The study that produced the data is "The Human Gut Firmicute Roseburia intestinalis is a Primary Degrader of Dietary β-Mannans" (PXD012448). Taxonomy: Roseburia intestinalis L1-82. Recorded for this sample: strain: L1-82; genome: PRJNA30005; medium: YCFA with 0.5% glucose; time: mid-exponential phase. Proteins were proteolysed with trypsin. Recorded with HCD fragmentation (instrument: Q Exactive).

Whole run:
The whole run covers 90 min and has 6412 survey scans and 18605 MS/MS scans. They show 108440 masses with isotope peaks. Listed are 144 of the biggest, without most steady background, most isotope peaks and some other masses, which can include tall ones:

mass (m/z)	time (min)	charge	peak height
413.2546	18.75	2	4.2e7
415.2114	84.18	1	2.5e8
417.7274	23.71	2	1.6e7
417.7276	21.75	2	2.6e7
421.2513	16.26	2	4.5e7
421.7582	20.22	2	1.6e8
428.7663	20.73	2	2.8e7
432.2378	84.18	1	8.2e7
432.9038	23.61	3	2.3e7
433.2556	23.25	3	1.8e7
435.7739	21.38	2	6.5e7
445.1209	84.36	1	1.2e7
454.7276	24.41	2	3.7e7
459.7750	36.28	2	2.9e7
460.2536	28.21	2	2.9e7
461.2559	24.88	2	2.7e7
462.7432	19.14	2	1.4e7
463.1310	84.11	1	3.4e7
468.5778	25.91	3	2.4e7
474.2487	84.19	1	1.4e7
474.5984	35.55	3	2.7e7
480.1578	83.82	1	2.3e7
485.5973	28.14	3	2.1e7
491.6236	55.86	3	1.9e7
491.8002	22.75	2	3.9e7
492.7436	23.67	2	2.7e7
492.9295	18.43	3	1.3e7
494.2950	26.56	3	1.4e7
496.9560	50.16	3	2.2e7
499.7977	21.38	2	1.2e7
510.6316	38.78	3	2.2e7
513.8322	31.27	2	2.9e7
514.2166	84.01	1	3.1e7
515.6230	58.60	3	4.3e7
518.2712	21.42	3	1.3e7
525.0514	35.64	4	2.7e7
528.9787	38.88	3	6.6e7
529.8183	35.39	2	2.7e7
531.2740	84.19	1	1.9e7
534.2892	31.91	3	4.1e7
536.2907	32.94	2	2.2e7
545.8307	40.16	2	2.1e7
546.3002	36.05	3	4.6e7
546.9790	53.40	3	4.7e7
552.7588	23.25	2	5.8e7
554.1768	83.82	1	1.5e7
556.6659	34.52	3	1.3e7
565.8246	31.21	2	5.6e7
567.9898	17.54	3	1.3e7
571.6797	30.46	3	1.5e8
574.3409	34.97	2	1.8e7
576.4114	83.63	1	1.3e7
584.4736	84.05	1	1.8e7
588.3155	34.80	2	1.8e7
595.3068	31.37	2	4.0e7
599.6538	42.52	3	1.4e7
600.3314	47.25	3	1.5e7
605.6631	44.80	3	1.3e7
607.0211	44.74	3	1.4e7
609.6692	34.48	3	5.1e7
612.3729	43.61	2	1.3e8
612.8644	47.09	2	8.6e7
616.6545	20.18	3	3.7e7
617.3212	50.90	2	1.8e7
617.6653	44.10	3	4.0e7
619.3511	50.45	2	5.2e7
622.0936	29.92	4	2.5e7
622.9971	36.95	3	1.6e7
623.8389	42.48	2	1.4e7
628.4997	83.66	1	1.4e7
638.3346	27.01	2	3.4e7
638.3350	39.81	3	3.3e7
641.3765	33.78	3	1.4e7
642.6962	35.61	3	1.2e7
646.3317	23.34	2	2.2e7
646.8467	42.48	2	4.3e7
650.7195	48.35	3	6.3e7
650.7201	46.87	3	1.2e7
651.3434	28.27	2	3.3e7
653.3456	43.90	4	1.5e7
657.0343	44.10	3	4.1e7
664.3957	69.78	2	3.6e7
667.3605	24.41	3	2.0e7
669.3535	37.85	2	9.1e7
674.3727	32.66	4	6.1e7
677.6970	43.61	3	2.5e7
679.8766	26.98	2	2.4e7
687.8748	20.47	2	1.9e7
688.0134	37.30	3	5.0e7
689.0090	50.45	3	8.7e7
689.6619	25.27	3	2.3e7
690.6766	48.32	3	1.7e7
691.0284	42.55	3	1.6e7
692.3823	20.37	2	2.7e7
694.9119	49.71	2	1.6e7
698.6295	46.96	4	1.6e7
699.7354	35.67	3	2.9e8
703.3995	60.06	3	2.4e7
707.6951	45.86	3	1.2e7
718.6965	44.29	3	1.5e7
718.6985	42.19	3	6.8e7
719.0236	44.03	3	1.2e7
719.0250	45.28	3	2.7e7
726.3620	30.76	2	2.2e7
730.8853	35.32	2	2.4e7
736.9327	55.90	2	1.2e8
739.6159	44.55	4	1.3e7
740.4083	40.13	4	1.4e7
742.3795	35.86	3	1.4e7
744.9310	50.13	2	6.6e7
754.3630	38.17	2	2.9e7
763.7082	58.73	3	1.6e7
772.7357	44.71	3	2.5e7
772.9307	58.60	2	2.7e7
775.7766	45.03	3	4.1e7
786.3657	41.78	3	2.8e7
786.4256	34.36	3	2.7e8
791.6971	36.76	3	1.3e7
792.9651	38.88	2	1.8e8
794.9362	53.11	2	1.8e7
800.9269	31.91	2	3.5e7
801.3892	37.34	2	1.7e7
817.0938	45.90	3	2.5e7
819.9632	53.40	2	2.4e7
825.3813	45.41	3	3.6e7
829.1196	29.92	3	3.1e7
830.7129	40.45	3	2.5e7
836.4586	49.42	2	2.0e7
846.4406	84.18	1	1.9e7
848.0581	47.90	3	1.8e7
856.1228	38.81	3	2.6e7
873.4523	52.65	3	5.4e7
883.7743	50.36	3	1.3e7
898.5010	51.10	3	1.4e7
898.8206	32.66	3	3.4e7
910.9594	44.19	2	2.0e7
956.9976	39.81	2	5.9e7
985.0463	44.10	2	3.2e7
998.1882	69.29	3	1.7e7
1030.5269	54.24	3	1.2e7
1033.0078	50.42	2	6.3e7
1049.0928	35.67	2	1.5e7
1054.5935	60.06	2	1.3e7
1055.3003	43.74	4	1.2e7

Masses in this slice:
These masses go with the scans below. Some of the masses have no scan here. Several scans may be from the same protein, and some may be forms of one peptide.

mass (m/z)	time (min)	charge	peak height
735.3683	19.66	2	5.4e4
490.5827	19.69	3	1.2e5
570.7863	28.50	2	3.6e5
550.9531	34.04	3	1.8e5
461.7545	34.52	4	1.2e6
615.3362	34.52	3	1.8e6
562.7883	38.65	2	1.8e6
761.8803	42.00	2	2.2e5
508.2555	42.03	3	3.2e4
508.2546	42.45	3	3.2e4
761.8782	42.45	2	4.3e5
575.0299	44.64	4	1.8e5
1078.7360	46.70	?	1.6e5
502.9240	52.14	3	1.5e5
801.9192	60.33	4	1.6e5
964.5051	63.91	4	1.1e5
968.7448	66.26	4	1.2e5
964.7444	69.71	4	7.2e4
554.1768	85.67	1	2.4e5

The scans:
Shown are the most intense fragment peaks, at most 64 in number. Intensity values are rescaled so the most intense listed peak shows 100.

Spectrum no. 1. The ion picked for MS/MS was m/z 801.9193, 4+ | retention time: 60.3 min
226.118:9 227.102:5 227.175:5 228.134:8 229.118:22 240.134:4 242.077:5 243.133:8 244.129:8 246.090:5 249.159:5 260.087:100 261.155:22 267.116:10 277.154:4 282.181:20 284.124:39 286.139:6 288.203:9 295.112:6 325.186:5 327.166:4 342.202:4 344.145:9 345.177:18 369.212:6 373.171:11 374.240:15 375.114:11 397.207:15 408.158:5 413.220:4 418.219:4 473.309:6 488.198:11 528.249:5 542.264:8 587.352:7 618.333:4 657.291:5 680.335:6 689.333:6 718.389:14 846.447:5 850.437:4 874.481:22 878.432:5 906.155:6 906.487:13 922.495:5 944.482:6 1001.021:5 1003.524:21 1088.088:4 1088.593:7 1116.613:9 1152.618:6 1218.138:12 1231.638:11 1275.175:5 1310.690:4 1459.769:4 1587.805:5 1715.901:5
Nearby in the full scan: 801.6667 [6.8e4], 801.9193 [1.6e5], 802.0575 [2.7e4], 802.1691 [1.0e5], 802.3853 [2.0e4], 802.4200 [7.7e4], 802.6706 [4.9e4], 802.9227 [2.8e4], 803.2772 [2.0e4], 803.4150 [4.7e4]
Suggested sequence: SGDIDPAIMEFIAKKENLDIEGVMNVLNK at M+1 (99%)
Source protein: Acetate kinase (ackA, C7GEX0)
Peaks accounted for:
  228.134 int. NL
  229.118 int. DI
  242.077 b3-H2O
  243.133 int. IE
  244.129 y2-NH3
  246.090 int. MN
  260.087 b3
  261.155 y2
  282.181 int. PAI
  284.124 int. DPA
  286.139 int. GDI
  342.202 int. LDI
  344.145 int. DID
  345.177 a4
  373.171 b4
  374.240 y3
  397.207 int. IDPA
  408.158 int. MEF
  413.220 int. PAIM
  473.309 y4
  488.198 b5
  542.264 int. PAIME
  587.352 y5
  689.333 int. PAIMEF
  718.389 y6
  874.481 y8
  906.155 y24 3+
  906.487 y24 3+ iso1
  922.495 y16 2+
  1003.524 y9
  1088.088 y19 2+
  1088.593 y19 2+ iso1
  1116.613 y10
  1152.618 y20 2+
  1218.138 y21 2+
  1231.638 y11
  1587.805 y14
  1715.901 y15

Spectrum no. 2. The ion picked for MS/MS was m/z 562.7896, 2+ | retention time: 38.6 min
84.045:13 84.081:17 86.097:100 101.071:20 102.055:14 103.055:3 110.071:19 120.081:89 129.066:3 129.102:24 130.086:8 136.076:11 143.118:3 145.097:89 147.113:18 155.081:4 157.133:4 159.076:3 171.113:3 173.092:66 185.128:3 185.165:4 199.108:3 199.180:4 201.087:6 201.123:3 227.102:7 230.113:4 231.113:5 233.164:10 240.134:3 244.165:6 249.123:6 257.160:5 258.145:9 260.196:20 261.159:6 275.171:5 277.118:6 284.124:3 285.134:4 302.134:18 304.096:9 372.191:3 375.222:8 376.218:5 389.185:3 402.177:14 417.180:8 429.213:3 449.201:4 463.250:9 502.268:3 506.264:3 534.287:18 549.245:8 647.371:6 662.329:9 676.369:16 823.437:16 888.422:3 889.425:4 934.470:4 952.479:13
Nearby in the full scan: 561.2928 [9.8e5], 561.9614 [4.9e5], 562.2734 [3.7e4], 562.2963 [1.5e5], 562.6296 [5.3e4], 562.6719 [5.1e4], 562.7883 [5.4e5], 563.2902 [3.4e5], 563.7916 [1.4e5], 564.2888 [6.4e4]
Suggested sequence: TAEFLGMDLK (99%)
Source protein: Acetate kinase (ackA, C7GEX0)
Peaks accounted for:
  84.045 imm(E-H2O)
  84.081 imm(K-NH3)
  86.097 imm(L/I)
  102.055 imm(E)
  120.081 imm(F)
  129.102 y1-H2O
  130.086 y1-NH3
  143.118 int. LG-CO
  145.097 a2
  147.113 y1
  155.081 b2-H2O
  171.113 int. LG
  173.092 b2
  201.087 int. AE
  233.164 int. FL-CO
  249.123 int. EF-CO
  260.196 y2
  261.159 int. FL
  277.118 int. EF
  284.124 b3-H2O
  302.134 b3
  304.096 int. GMD
  375.222 y3
  417.180 int. LGMD
  449.201 b4
  506.264 y4
  676.369 y6
  823.437 y7
  934.470 y8-H2O
  952.479 y8

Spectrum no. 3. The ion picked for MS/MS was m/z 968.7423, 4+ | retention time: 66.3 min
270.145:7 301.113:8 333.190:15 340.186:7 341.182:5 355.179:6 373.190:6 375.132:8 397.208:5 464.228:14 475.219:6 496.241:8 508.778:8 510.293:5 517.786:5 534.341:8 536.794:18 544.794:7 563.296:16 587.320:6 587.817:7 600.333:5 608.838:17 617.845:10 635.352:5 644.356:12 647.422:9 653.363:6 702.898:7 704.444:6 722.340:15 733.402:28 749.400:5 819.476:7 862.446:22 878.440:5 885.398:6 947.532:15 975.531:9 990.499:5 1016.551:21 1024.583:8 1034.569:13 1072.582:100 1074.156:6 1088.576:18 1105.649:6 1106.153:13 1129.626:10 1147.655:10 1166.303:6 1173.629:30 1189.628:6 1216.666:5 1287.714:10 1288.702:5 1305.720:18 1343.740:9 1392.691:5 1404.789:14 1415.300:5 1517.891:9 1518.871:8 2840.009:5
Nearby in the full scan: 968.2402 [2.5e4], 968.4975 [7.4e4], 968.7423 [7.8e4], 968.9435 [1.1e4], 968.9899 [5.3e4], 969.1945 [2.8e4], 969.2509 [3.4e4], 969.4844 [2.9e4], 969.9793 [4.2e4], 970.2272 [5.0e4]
Suggested sequence: IIVAHLGN[Deamidated]GASISAVLNGEC[Carbamidomethyl]VDTSM[Oxidation]GLTPLEGLVMGTR at M+2 (90%)
Source protein: Acetate kinase (ackA, C7GEX0)
Peaks accounted for:
  301.113 int. NGE
  333.190 y3
  340.186 int. PLE
  375.132 int. C[Carbamidomethyl]VD
  397.208 int. PLEG
  464.228 y4
  508.778 b11-H2O 2+
  510.293 int. PLEGL
  517.786 b11 2+
  534.341 b5
  536.794 y10 2+
  563.296 y5
  587.320 y11 2+
  587.817 y11 2+ iso1
  608.838 b13-H2O 2+
  617.845 b13 2+
  635.352 y12-NH3 2+
  644.356 b14-H2O 2+
  647.422 b6
  653.363 b14 2+
  702.898 b15 2+
  704.444 b7
  733.402 y7
  819.476 b8
  862.446 y8
  947.532 b10
  975.531 y9
  1016.551 b11-H2O
  1034.569 b11
  1072.582 y10
  1129.626 b12-H2O
  1147.655 b12
  1173.629 y11
  1216.666 b13-H2O
  1287.714 b14-H2O
  1288.702 b14-NH3
  1305.720 b14
  1343.740 y13
  1404.789 b15

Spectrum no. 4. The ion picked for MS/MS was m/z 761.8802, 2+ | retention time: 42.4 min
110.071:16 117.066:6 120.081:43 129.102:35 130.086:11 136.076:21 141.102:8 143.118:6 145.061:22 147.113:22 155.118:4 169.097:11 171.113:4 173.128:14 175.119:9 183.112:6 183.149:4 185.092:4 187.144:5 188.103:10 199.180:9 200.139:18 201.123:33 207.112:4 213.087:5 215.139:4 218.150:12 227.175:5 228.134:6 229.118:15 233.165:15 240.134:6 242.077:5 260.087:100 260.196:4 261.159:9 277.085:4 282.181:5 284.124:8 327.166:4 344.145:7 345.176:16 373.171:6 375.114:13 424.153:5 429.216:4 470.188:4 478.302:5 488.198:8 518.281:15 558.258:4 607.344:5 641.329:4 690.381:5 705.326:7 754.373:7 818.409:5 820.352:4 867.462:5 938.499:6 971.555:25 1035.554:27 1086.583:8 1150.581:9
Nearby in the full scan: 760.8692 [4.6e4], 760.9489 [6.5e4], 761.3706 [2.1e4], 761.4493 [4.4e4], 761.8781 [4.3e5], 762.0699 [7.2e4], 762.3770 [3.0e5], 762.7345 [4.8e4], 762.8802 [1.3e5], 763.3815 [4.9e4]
Suggested sequence: SGDIDPAIM[Oxidation]EFIAK (99%)
Source protein: Acetate kinase (ackA, C7GEX0)
Peaks accounted for:
  117.066 a2
  120.081 imm(F)
  129.102 y1-H2O
  130.086 y1-NH3
  141.102 int. PA-CO
  145.061 b2
  147.113 y1
  169.097 int. PA
  185.092 int. DP-CO
  200.139 y2-H2O
  201.123 y2-NH3
  213.087 int. DP
  218.150 y2
  229.118 int. DI
  233.165 int. FI-CO
  242.077 b3-H2O
  260.087 b3
  261.159 int. FI
  277.085 int. M[Oxidation]E
  282.181 int. PAI
  284.124 int. DPA
  344.145 int. DID
  345.176 a4
  373.171 b4
  424.153 int. M[Oxidation]EF
  429.216 int. PAIM[Oxidation]
  470.188 b5-H2O
  478.302 y4
  488.198 b5
  518.281 y9 2+
  558.258 int. PAIM[Oxidation]E
  607.344 y5
  690.381 y6-CH4SO
  705.326 int. PAIM[Oxidation]EF
  754.373 y6
  867.462 y7
  938.499 y8
  971.555 y9-CH4SO
  1035.554 y9
  1086.583 y10-CH4SO
  1150.581 y10

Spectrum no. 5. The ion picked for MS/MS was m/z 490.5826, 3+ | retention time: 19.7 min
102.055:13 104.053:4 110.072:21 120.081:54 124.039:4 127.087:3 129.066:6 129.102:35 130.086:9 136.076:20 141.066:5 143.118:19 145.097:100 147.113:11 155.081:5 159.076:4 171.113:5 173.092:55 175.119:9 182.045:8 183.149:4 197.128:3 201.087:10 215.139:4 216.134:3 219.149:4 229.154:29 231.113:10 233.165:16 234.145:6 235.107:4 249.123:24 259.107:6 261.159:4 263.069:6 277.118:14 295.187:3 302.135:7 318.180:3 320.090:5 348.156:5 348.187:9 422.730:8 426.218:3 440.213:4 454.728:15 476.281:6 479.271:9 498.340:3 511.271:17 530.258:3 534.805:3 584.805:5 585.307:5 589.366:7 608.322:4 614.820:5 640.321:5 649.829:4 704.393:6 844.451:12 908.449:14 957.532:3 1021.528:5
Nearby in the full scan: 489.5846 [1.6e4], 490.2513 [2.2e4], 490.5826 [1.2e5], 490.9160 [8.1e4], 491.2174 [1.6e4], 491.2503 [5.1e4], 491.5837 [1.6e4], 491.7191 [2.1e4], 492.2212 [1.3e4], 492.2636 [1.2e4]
Compared with scan 2, the neutral mass is about 345.16 Da heavier. Recurring here: scan 2's b2, b3 and y1. Moved by the same mass: that scan's y6 to 1021.528 (y9 here).
Suggested sequence: TAEFLGM[Oxidation]DLKNSK (99%)
Source protein: Acetate kinase (ackA, C7GEX0)
Peaks accounted for:
  102.055 imm(E)
  104.053 imm(M)
  120.081 imm(F)
  129.102 y1-H2O
  130.086 y1-NH3
  143.118 int. LG-CO
  145.097 a2
  147.113 y1
  155.081 b2-H2O
  171.113 int. LG
  173.092 b2
  201.087 int. AE
  216.134 y2-H2O
  233.165 int. FL-CO
  234.145 y2
  249.123 int. EF-CO
  259.107 int. EF-H2O
  261.159 int. FL
  263.069 int. M[Oxidation]D
  277.118 int. EF
  295.187 y5 2+
  302.135 b3
  318.180 int. FLG
  320.090 int. GM[Oxidation]D
  348.156 int. AEF
  348.187 y3
  422.730 y8-CH4SO 2+
  426.218 y7 2+
  454.728 y8 2+
  476.281 y4
  479.271 y9-CH4SO 2+
  511.271 y9 2+
  584.805 y10 2+
  585.307 y10 2+ iso1
  589.366 y5
  640.321 y11-H2O 2+
  704.393 y6
  844.451 y8-CH4SO
  908.449 y8
  957.532 y9-CH4SO
  1021.528 y9

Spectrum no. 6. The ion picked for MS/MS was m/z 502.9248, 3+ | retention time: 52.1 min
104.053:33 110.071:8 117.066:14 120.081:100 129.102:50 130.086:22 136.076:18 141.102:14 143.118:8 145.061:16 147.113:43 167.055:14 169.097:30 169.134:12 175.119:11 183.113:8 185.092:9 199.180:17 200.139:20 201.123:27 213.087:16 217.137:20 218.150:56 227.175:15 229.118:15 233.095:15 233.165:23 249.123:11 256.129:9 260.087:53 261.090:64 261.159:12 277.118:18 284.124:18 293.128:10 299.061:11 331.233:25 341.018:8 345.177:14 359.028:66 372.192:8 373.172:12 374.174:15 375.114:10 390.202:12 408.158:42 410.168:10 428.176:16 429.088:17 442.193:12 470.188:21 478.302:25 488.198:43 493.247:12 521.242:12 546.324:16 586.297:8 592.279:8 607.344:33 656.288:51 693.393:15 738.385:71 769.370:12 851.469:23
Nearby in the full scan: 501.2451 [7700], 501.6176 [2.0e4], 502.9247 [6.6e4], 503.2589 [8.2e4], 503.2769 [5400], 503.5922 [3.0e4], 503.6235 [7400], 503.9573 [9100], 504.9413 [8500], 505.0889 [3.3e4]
Compared with scan 4, the neutral mass is about 15.99 Da lighter. The peaks in common include scan 4's b2, b3, b4, b5, y1, y2, y4 and y5. Moved by the same mass: that scan's y6 to 738.385, y7 to 851.469.
Suggested sequence: SGDIDPAIMEFIAK (99%)
Source protein: Acetate kinase (ackA, C7GEX0)
Peaks accounted for:
  104.053 imm(M)
  117.066 a2
  120.081 imm(F)
  129.102 y1-H2O
  130.086 y1-NH3
  141.102 int. PA-CO
  145.061 b2
  147.113 y1
  169.097 int. PA
  185.092 int. DP-CO
  200.139 y2-H2O
  201.123 y2-NH3
  213.087 int. DP
  218.150 y2
  229.118 int. DI
  233.095 int. ME-CO
  233.165 int. FI-CO
  249.123 int. EF-CO
  260.087 b3
  261.090 int. ME
  261.159 int. FI
  277.118 int. EF
  284.124 int. DPA
  331.233 y3
  345.177 a4
  372.192 int. EFI-H2O
  373.172 b4
  374.174 int. IME
  390.202 int. EFI
  408.158 int. MEF
  470.188 b5-H2O
  478.302 y4
  488.198 b5
  521.242 int. IMEF
  607.344 y5
  656.288 b7
  738.385 y6
  769.370 b8
  851.469 y7

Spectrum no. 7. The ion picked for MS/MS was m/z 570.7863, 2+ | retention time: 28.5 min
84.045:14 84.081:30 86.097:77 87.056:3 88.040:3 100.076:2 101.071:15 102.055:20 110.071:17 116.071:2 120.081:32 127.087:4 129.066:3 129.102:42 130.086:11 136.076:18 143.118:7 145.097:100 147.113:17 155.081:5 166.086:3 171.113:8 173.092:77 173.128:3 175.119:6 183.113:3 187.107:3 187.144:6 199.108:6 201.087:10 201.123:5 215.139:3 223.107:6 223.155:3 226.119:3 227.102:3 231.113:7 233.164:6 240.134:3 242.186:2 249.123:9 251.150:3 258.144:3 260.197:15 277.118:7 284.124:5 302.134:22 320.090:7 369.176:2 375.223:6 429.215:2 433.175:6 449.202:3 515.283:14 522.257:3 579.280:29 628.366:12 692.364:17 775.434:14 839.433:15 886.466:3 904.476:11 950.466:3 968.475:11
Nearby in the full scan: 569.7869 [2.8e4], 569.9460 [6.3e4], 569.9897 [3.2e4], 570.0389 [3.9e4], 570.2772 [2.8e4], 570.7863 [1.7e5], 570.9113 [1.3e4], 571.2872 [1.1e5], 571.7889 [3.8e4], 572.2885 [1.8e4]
Against scan 2, this peptide measures about 15.99 Da heavier. Recurring here: scan 2's b2, b3, b4, y1, y2 and y3. Moved by the same mass: that scan's y4 to 522.257, y6 to 692.364, y7 to 839.433, y8 to 968.475.
Suggested sequence: TAEFLGM[Oxidation]DLK (99%)
Source protein: Acetate kinase (ackA, C7GEX0)
Peaks accounted for:
  84.045 imm(E-H2O)
  84.081 imm(K-NH3)
  86.097 imm(L/I)
  88.040 imm(D)
  102.055 imm(E)
  120.081 imm(F)
  129.102 y1-H2O
  130.086 y1-NH3
  143.118 int. LG-CO
  145.097 a2
  147.113 y1
  155.081 b2-H2O
  171.113 int. LG
  173.092 b2
  201.087 int. AE
  242.186 y2-H2O
  249.123 int. EF-CO
  260.197 y2
  277.118 int. EF
  284.124 b3-H2O
  302.134 b3
  320.090 int. GM[Oxidation]D
  375.223 y3
  433.175 int. LGM[Oxidation]D
  449.202 b4
  515.283 y5-CH4SO
  522.257 y4
  579.280 y5
  628.366 y6-CH4SO
  692.364 y6
  775.434 y7-CH4SO
  839.433 y7
  904.476 y8-CH4SO
  950.466 y8-H2O
  968.475 y8

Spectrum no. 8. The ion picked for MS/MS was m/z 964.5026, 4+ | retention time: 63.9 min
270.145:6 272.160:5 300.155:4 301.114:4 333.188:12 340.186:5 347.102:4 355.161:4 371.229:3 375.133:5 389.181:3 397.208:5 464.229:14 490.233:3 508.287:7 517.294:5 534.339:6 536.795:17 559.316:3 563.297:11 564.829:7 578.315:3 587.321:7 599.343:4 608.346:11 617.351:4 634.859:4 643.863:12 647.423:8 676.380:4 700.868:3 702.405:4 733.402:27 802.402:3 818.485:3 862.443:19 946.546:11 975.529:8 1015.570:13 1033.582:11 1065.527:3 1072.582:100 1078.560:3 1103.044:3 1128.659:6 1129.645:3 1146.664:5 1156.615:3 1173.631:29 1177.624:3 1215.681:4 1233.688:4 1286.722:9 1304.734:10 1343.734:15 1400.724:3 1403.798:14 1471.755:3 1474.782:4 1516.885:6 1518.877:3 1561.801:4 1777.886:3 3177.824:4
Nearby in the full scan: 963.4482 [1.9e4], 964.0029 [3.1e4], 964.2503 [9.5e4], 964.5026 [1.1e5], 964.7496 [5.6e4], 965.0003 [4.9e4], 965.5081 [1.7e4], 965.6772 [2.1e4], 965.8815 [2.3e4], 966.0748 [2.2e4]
Suggested sequence: IIVAHLGNGASISAVLNGEC[Carbamidomethyl]VDTSMGLTPLEGLVMGTR at M+2 (80%); IIVAHLGNGASISAVLN[Deamidated]GEC[Carbamidomethyl]VDTSMGLTPLEGLVMGTR at M+1 (20%)
Either deamidation, or the instrument picked a heavier isotope.
Source protein: Acetate kinase (ackA, C7GEX0)
Peaks accounted for (first sequence):
  272.160 int. ASI
  300.155 int. LEG
  301.114 int. NGE
  333.188 y3
  340.186 int. PLE
  347.102 int. GEC[Carbamidomethyl]
  371.229 int. ISAV
  375.133 int. C[Carbamidomethyl]VD
  397.208 int. PLEG
  464.229 y4
  508.287 b11-H2O 2+
  517.294 b11 2+
  534.339 b5
  536.795 y10 2+
  563.297 y5
  564.829 b12-H2O 2+
  578.315 y11-H2O 2+
  587.321 y11 2+
  608.346 b13-H2O 2+
  617.351 b13 2+
  634.859 y12-H2O 2+
  643.863 y12 2+
  647.423 b6
  676.380 y6
  702.405 b15 2+
  733.402 y7
  818.485 b8
  862.443 y8
  946.546 b10
  975.529 y9
  1015.570 b11-H2O
  1033.582 b11
  1072.582 y10
  1128.659 b12-H2O
  1129.645 b12-NH3
  1146.664 b12
  1173.631 y11
  1215.681 b13-H2O
  1233.688 b13
  1286.722 y12
  1304.734 b14
  1343.734 y13
  1403.798 b15
  1474.782 y14
  1516.885 b16
  1561.801 y15
  1777.886 y17

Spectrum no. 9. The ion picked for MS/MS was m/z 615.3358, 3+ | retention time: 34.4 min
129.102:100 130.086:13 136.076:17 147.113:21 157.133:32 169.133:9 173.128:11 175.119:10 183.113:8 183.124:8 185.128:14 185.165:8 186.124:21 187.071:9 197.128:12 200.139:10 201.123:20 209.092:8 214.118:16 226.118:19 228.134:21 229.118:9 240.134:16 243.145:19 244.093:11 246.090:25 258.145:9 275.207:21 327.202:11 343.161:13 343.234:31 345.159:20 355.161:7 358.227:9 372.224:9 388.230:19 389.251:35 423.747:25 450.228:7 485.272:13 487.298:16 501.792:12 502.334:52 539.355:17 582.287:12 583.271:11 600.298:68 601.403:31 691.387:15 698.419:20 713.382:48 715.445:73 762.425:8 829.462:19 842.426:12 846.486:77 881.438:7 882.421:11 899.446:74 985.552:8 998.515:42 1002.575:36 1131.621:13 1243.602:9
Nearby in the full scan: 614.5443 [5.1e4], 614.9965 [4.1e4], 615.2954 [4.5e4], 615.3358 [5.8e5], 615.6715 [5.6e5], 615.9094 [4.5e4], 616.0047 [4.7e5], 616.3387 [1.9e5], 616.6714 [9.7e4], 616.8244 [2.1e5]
Suggested sequence: KENLDIEGVMNVLNKK (99%)
Source protein: Acetate kinase (ackA, C7GEX0)
Peaks accounted for:
  129.102 y1-H2O
  130.086 y1-NH3
  147.113 y1
  186.124 int. NV-CO
  187.071 int. EG
  200.139 int. NL-CO
  201.123 int. LD-CO
  214.118 int. NV
  228.134 int. NL
  229.118 int. LD
  240.134 b2-H2O
  243.145 int. NK
  244.093 int. EN
  246.090 int. MN
  258.145 b2
  275.207 y2
  327.202 int. NVL
  343.161 int. NLD
  345.159 int. VMN
  355.161 b3-NH3
  358.227 y6 2+
  372.224 y3-NH3
  389.251 y3
  423.747 y7 2+
  450.228 b8 2+
  485.272 b4
  501.792 y9 2+
  502.334 y4
  582.287 b5-H2O
  583.271 b5-NH3
  600.298 b5
  601.403 y5
  698.419 y6-NH3
  713.382 b6
  715.445 y6
  829.462 y7-NH3
  842.426 b7
  846.486 y7
  881.438 b8-H2O
  882.421 b8-NH3
  899.446 b8
  985.552 y9-NH3
  998.515 b9
  1002.575 y9
  1131.621 y10
  1243.602 b11

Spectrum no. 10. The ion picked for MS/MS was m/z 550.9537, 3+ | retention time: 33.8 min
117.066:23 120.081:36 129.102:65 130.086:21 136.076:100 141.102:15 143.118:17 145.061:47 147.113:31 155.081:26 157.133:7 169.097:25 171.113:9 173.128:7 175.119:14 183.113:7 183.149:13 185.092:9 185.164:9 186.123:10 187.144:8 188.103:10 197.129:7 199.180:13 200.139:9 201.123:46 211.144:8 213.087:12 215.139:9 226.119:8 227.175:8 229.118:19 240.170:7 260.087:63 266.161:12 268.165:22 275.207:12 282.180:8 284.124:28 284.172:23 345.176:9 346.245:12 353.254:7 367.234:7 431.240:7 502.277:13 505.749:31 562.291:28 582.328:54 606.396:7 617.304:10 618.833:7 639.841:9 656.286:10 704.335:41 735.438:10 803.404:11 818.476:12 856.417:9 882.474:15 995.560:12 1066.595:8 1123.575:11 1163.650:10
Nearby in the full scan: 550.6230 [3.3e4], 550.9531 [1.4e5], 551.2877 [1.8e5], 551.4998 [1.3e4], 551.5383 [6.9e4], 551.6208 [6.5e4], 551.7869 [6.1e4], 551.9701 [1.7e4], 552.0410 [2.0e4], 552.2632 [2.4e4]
Compared with scan 4, this peptide measures about 128.09 Da heavier. Shared peaks include scan 4's b2, b3 and y1. Moved by the same mass: scan 4's y2 to 346.245 (y3 here), y4 to 606.396 (y5 here), y5 to 735.438 (y6 here), y6 to 882.474 (y7 here), y7 to 995.560 (y8 here).
Suggested sequence: SGDIDPAIM[Oxidation]EFIAKK (99%)
Source protein: Acetate kinase (ackA, C7GEX0)
Peaks accounted for:
  117.066 a2
  120.081 imm(F)
  129.102 y1-H2O
  130.086 y1-NH3
  145.061 b2
  147.113 y1
  260.087 b3
  275.207 y2
  282.180 int. PAI
  284.124 int. DPA
  346.245 y3
  582.328 y10 2+
  606.396 y5
  639.841 y11 2+
  656.286 b7
  735.438 y6
  818.476 y7-CH4SO
  882.474 y7
  995.560 y8
  1066.595 y9
  1163.650 y10

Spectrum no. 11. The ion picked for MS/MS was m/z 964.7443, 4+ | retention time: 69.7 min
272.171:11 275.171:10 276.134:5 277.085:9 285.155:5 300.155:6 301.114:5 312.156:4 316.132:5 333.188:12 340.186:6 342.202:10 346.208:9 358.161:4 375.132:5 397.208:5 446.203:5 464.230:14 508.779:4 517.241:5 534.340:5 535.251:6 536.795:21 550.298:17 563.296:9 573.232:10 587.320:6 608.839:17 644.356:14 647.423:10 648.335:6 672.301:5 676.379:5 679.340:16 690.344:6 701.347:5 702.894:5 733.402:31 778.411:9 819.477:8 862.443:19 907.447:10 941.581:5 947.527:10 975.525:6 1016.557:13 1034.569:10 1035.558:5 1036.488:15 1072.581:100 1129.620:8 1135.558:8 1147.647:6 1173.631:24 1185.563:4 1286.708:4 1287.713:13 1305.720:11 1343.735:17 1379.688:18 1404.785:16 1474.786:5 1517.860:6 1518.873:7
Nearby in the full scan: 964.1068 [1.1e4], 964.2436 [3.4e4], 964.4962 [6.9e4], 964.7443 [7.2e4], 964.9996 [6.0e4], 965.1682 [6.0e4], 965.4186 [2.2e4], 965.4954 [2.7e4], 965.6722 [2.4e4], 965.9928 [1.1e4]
Suggested sequence: IIVAHLGN[Deamidated]GASISAVLNGEC[Carbamidomethyl]VDTSMGLTPLEGLVMGTR at M+2 (90%)
Source protein: Acetate kinase (ackA, C7GEX0)
Peaks accounted for:
  285.155 int. LNG
  300.155 int. LEG
  301.114 int. NGE
  333.188 y3
  340.186 int. PLE
  375.132 int. C[Carbamidomethyl]VD
  397.208 int. PLEG
  464.230 y4
  508.779 b11-H2O 2+
  534.340 b5
  536.795 y10 2+
  563.296 y5
  587.320 y11 2+
  608.839 b13-H2O 2+
  644.356 b14-H2O 2+
  647.423 b6
  676.379 y6
  702.894 b15 2+
  733.402 y7
  819.477 b8
  862.443 y8
  947.527 b10
  975.525 y9
  1016.557 b11-H2O
  1034.569 b11
  1072.581 y10
  1129.620 b12-H2O
  1147.647 b12
  1173.631 y11
  1286.708 y12
  1287.713 b14-H2O
  1305.720 b14
  1343.735 y13
  1404.785 b15
  1474.786 y14
  1517.860 b16
  1518.873 b16 iso1

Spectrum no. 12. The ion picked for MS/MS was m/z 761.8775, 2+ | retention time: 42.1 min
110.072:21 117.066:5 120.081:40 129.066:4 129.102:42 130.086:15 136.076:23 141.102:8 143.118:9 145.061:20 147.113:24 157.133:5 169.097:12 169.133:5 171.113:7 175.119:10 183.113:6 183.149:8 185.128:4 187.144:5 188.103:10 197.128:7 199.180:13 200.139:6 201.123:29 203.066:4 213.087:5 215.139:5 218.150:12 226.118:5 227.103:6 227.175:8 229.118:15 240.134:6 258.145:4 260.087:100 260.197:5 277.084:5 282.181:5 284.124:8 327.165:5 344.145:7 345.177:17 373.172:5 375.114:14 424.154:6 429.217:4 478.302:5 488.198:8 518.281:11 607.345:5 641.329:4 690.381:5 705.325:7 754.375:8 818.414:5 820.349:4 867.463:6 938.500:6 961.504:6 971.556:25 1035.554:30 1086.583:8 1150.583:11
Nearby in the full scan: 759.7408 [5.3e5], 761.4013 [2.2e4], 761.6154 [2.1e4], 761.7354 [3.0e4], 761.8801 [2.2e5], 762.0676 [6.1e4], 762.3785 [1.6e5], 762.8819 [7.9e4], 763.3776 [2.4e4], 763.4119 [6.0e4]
Same precursor as scan 4 and at about the same time. Shared peaks include that scan's y4, y5, y6, y7, y8, y9, y9 2+ and y10.
Suggested sequence: SGDIDPAIM[Oxidation]EFIAK (99%)
Source protein: Acetate kinase (ackA, C7GEX0)
Peaks accounted for:
  117.066 a2
  120.081 imm(F)
  129.102 y1-H2O
  130.086 y1-NH3
  141.102 int. PA-CO
  145.061 b2
  147.113 y1
  157.133 int. AI-CO
  169.097 int. PA
  185.128 int. AI
  200.139 y2-H2O
  201.123 y2-NH3
  213.087 int. DP
  218.150 y2
  229.118 int. DI
  260.087 b3
  277.084 int. M[Oxidation]E
  282.181 int. PAI
  284.124 int. DPA
  344.145 int. DID
  345.177 a4
  373.172 b4
  424.154 int. M[Oxidation]EF
  429.217 int. PAIM[Oxidation]
  478.302 y4
  488.198 b5
  518.281 y9 2+
  607.345 y5
  690.381 y6-CH4SO
  705.325 int. PAIM[Oxidation]EF
  754.375 y6
  867.463 y7
  938.500 y8
  971.556 y9-CH4SO
  1035.554 y9
  1086.583 y10-CH4SO
  1150.583 y10

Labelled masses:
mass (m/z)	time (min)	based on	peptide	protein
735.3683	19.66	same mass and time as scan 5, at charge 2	TAEFLGM[Oxidation]DLKNSK	ackA
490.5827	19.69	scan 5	TAEFLGM[Oxidation]DLKNSK	ackA
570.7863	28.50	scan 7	TAEFLGM[Oxidation]DLK	ackA
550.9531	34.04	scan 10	SGDIDPAIM[Oxidation]EFIAKK	ackA
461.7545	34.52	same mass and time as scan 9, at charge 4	KENLDIEGVMNVLNKK	ackA
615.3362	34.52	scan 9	KENLDIEGVMNVLNKK	ackA
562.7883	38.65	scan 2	TAEFLGMDLK	ackA
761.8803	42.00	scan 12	SGDIDPAIM[Oxidation]EFIAK	ackA
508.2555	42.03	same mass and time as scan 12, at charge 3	SGDIDPAIM[Oxidation]EFIAK	ackA
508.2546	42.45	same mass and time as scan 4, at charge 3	SGDIDPAIM[Oxidation]EFIAK	ackA
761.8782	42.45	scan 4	SGDIDPAIM[Oxidation]EFIAK	ackA
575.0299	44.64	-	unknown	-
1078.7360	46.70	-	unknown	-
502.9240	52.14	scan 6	SGDIDPAIMEFIAK	ackA
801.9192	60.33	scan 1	SGDIDPAIMEFIAKKENLDIEGVMNVLNK at M+1	ackA
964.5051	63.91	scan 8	IIVAHLGNGASISAVLNGEC[Carbamidomethyl]VDTSMGLTPLEGLVMGTR at M+2 (uncertain)	ackA
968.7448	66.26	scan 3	IIVAHLGN[Deamidated]GASISAVLNGEC[Carbamidomethyl]VDTSM[Oxidation]GLTPLEGLVMGTR at M+2	ackA
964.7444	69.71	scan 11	IIVAHLGN[Deamidated]GASISAVLNGEC[Carbamidomethyl]VDTSMGLTPLEGLVMGTR at M+2	ackA
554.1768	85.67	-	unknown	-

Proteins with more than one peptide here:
- Scans 1, 2, 3, 4, 5, 6, 7, 8, 9, 10, 11 and 12: 7 peptides of Acetate kinase (ackA, C7GEX0). These scans cover residues 190-270 of its 396 residues.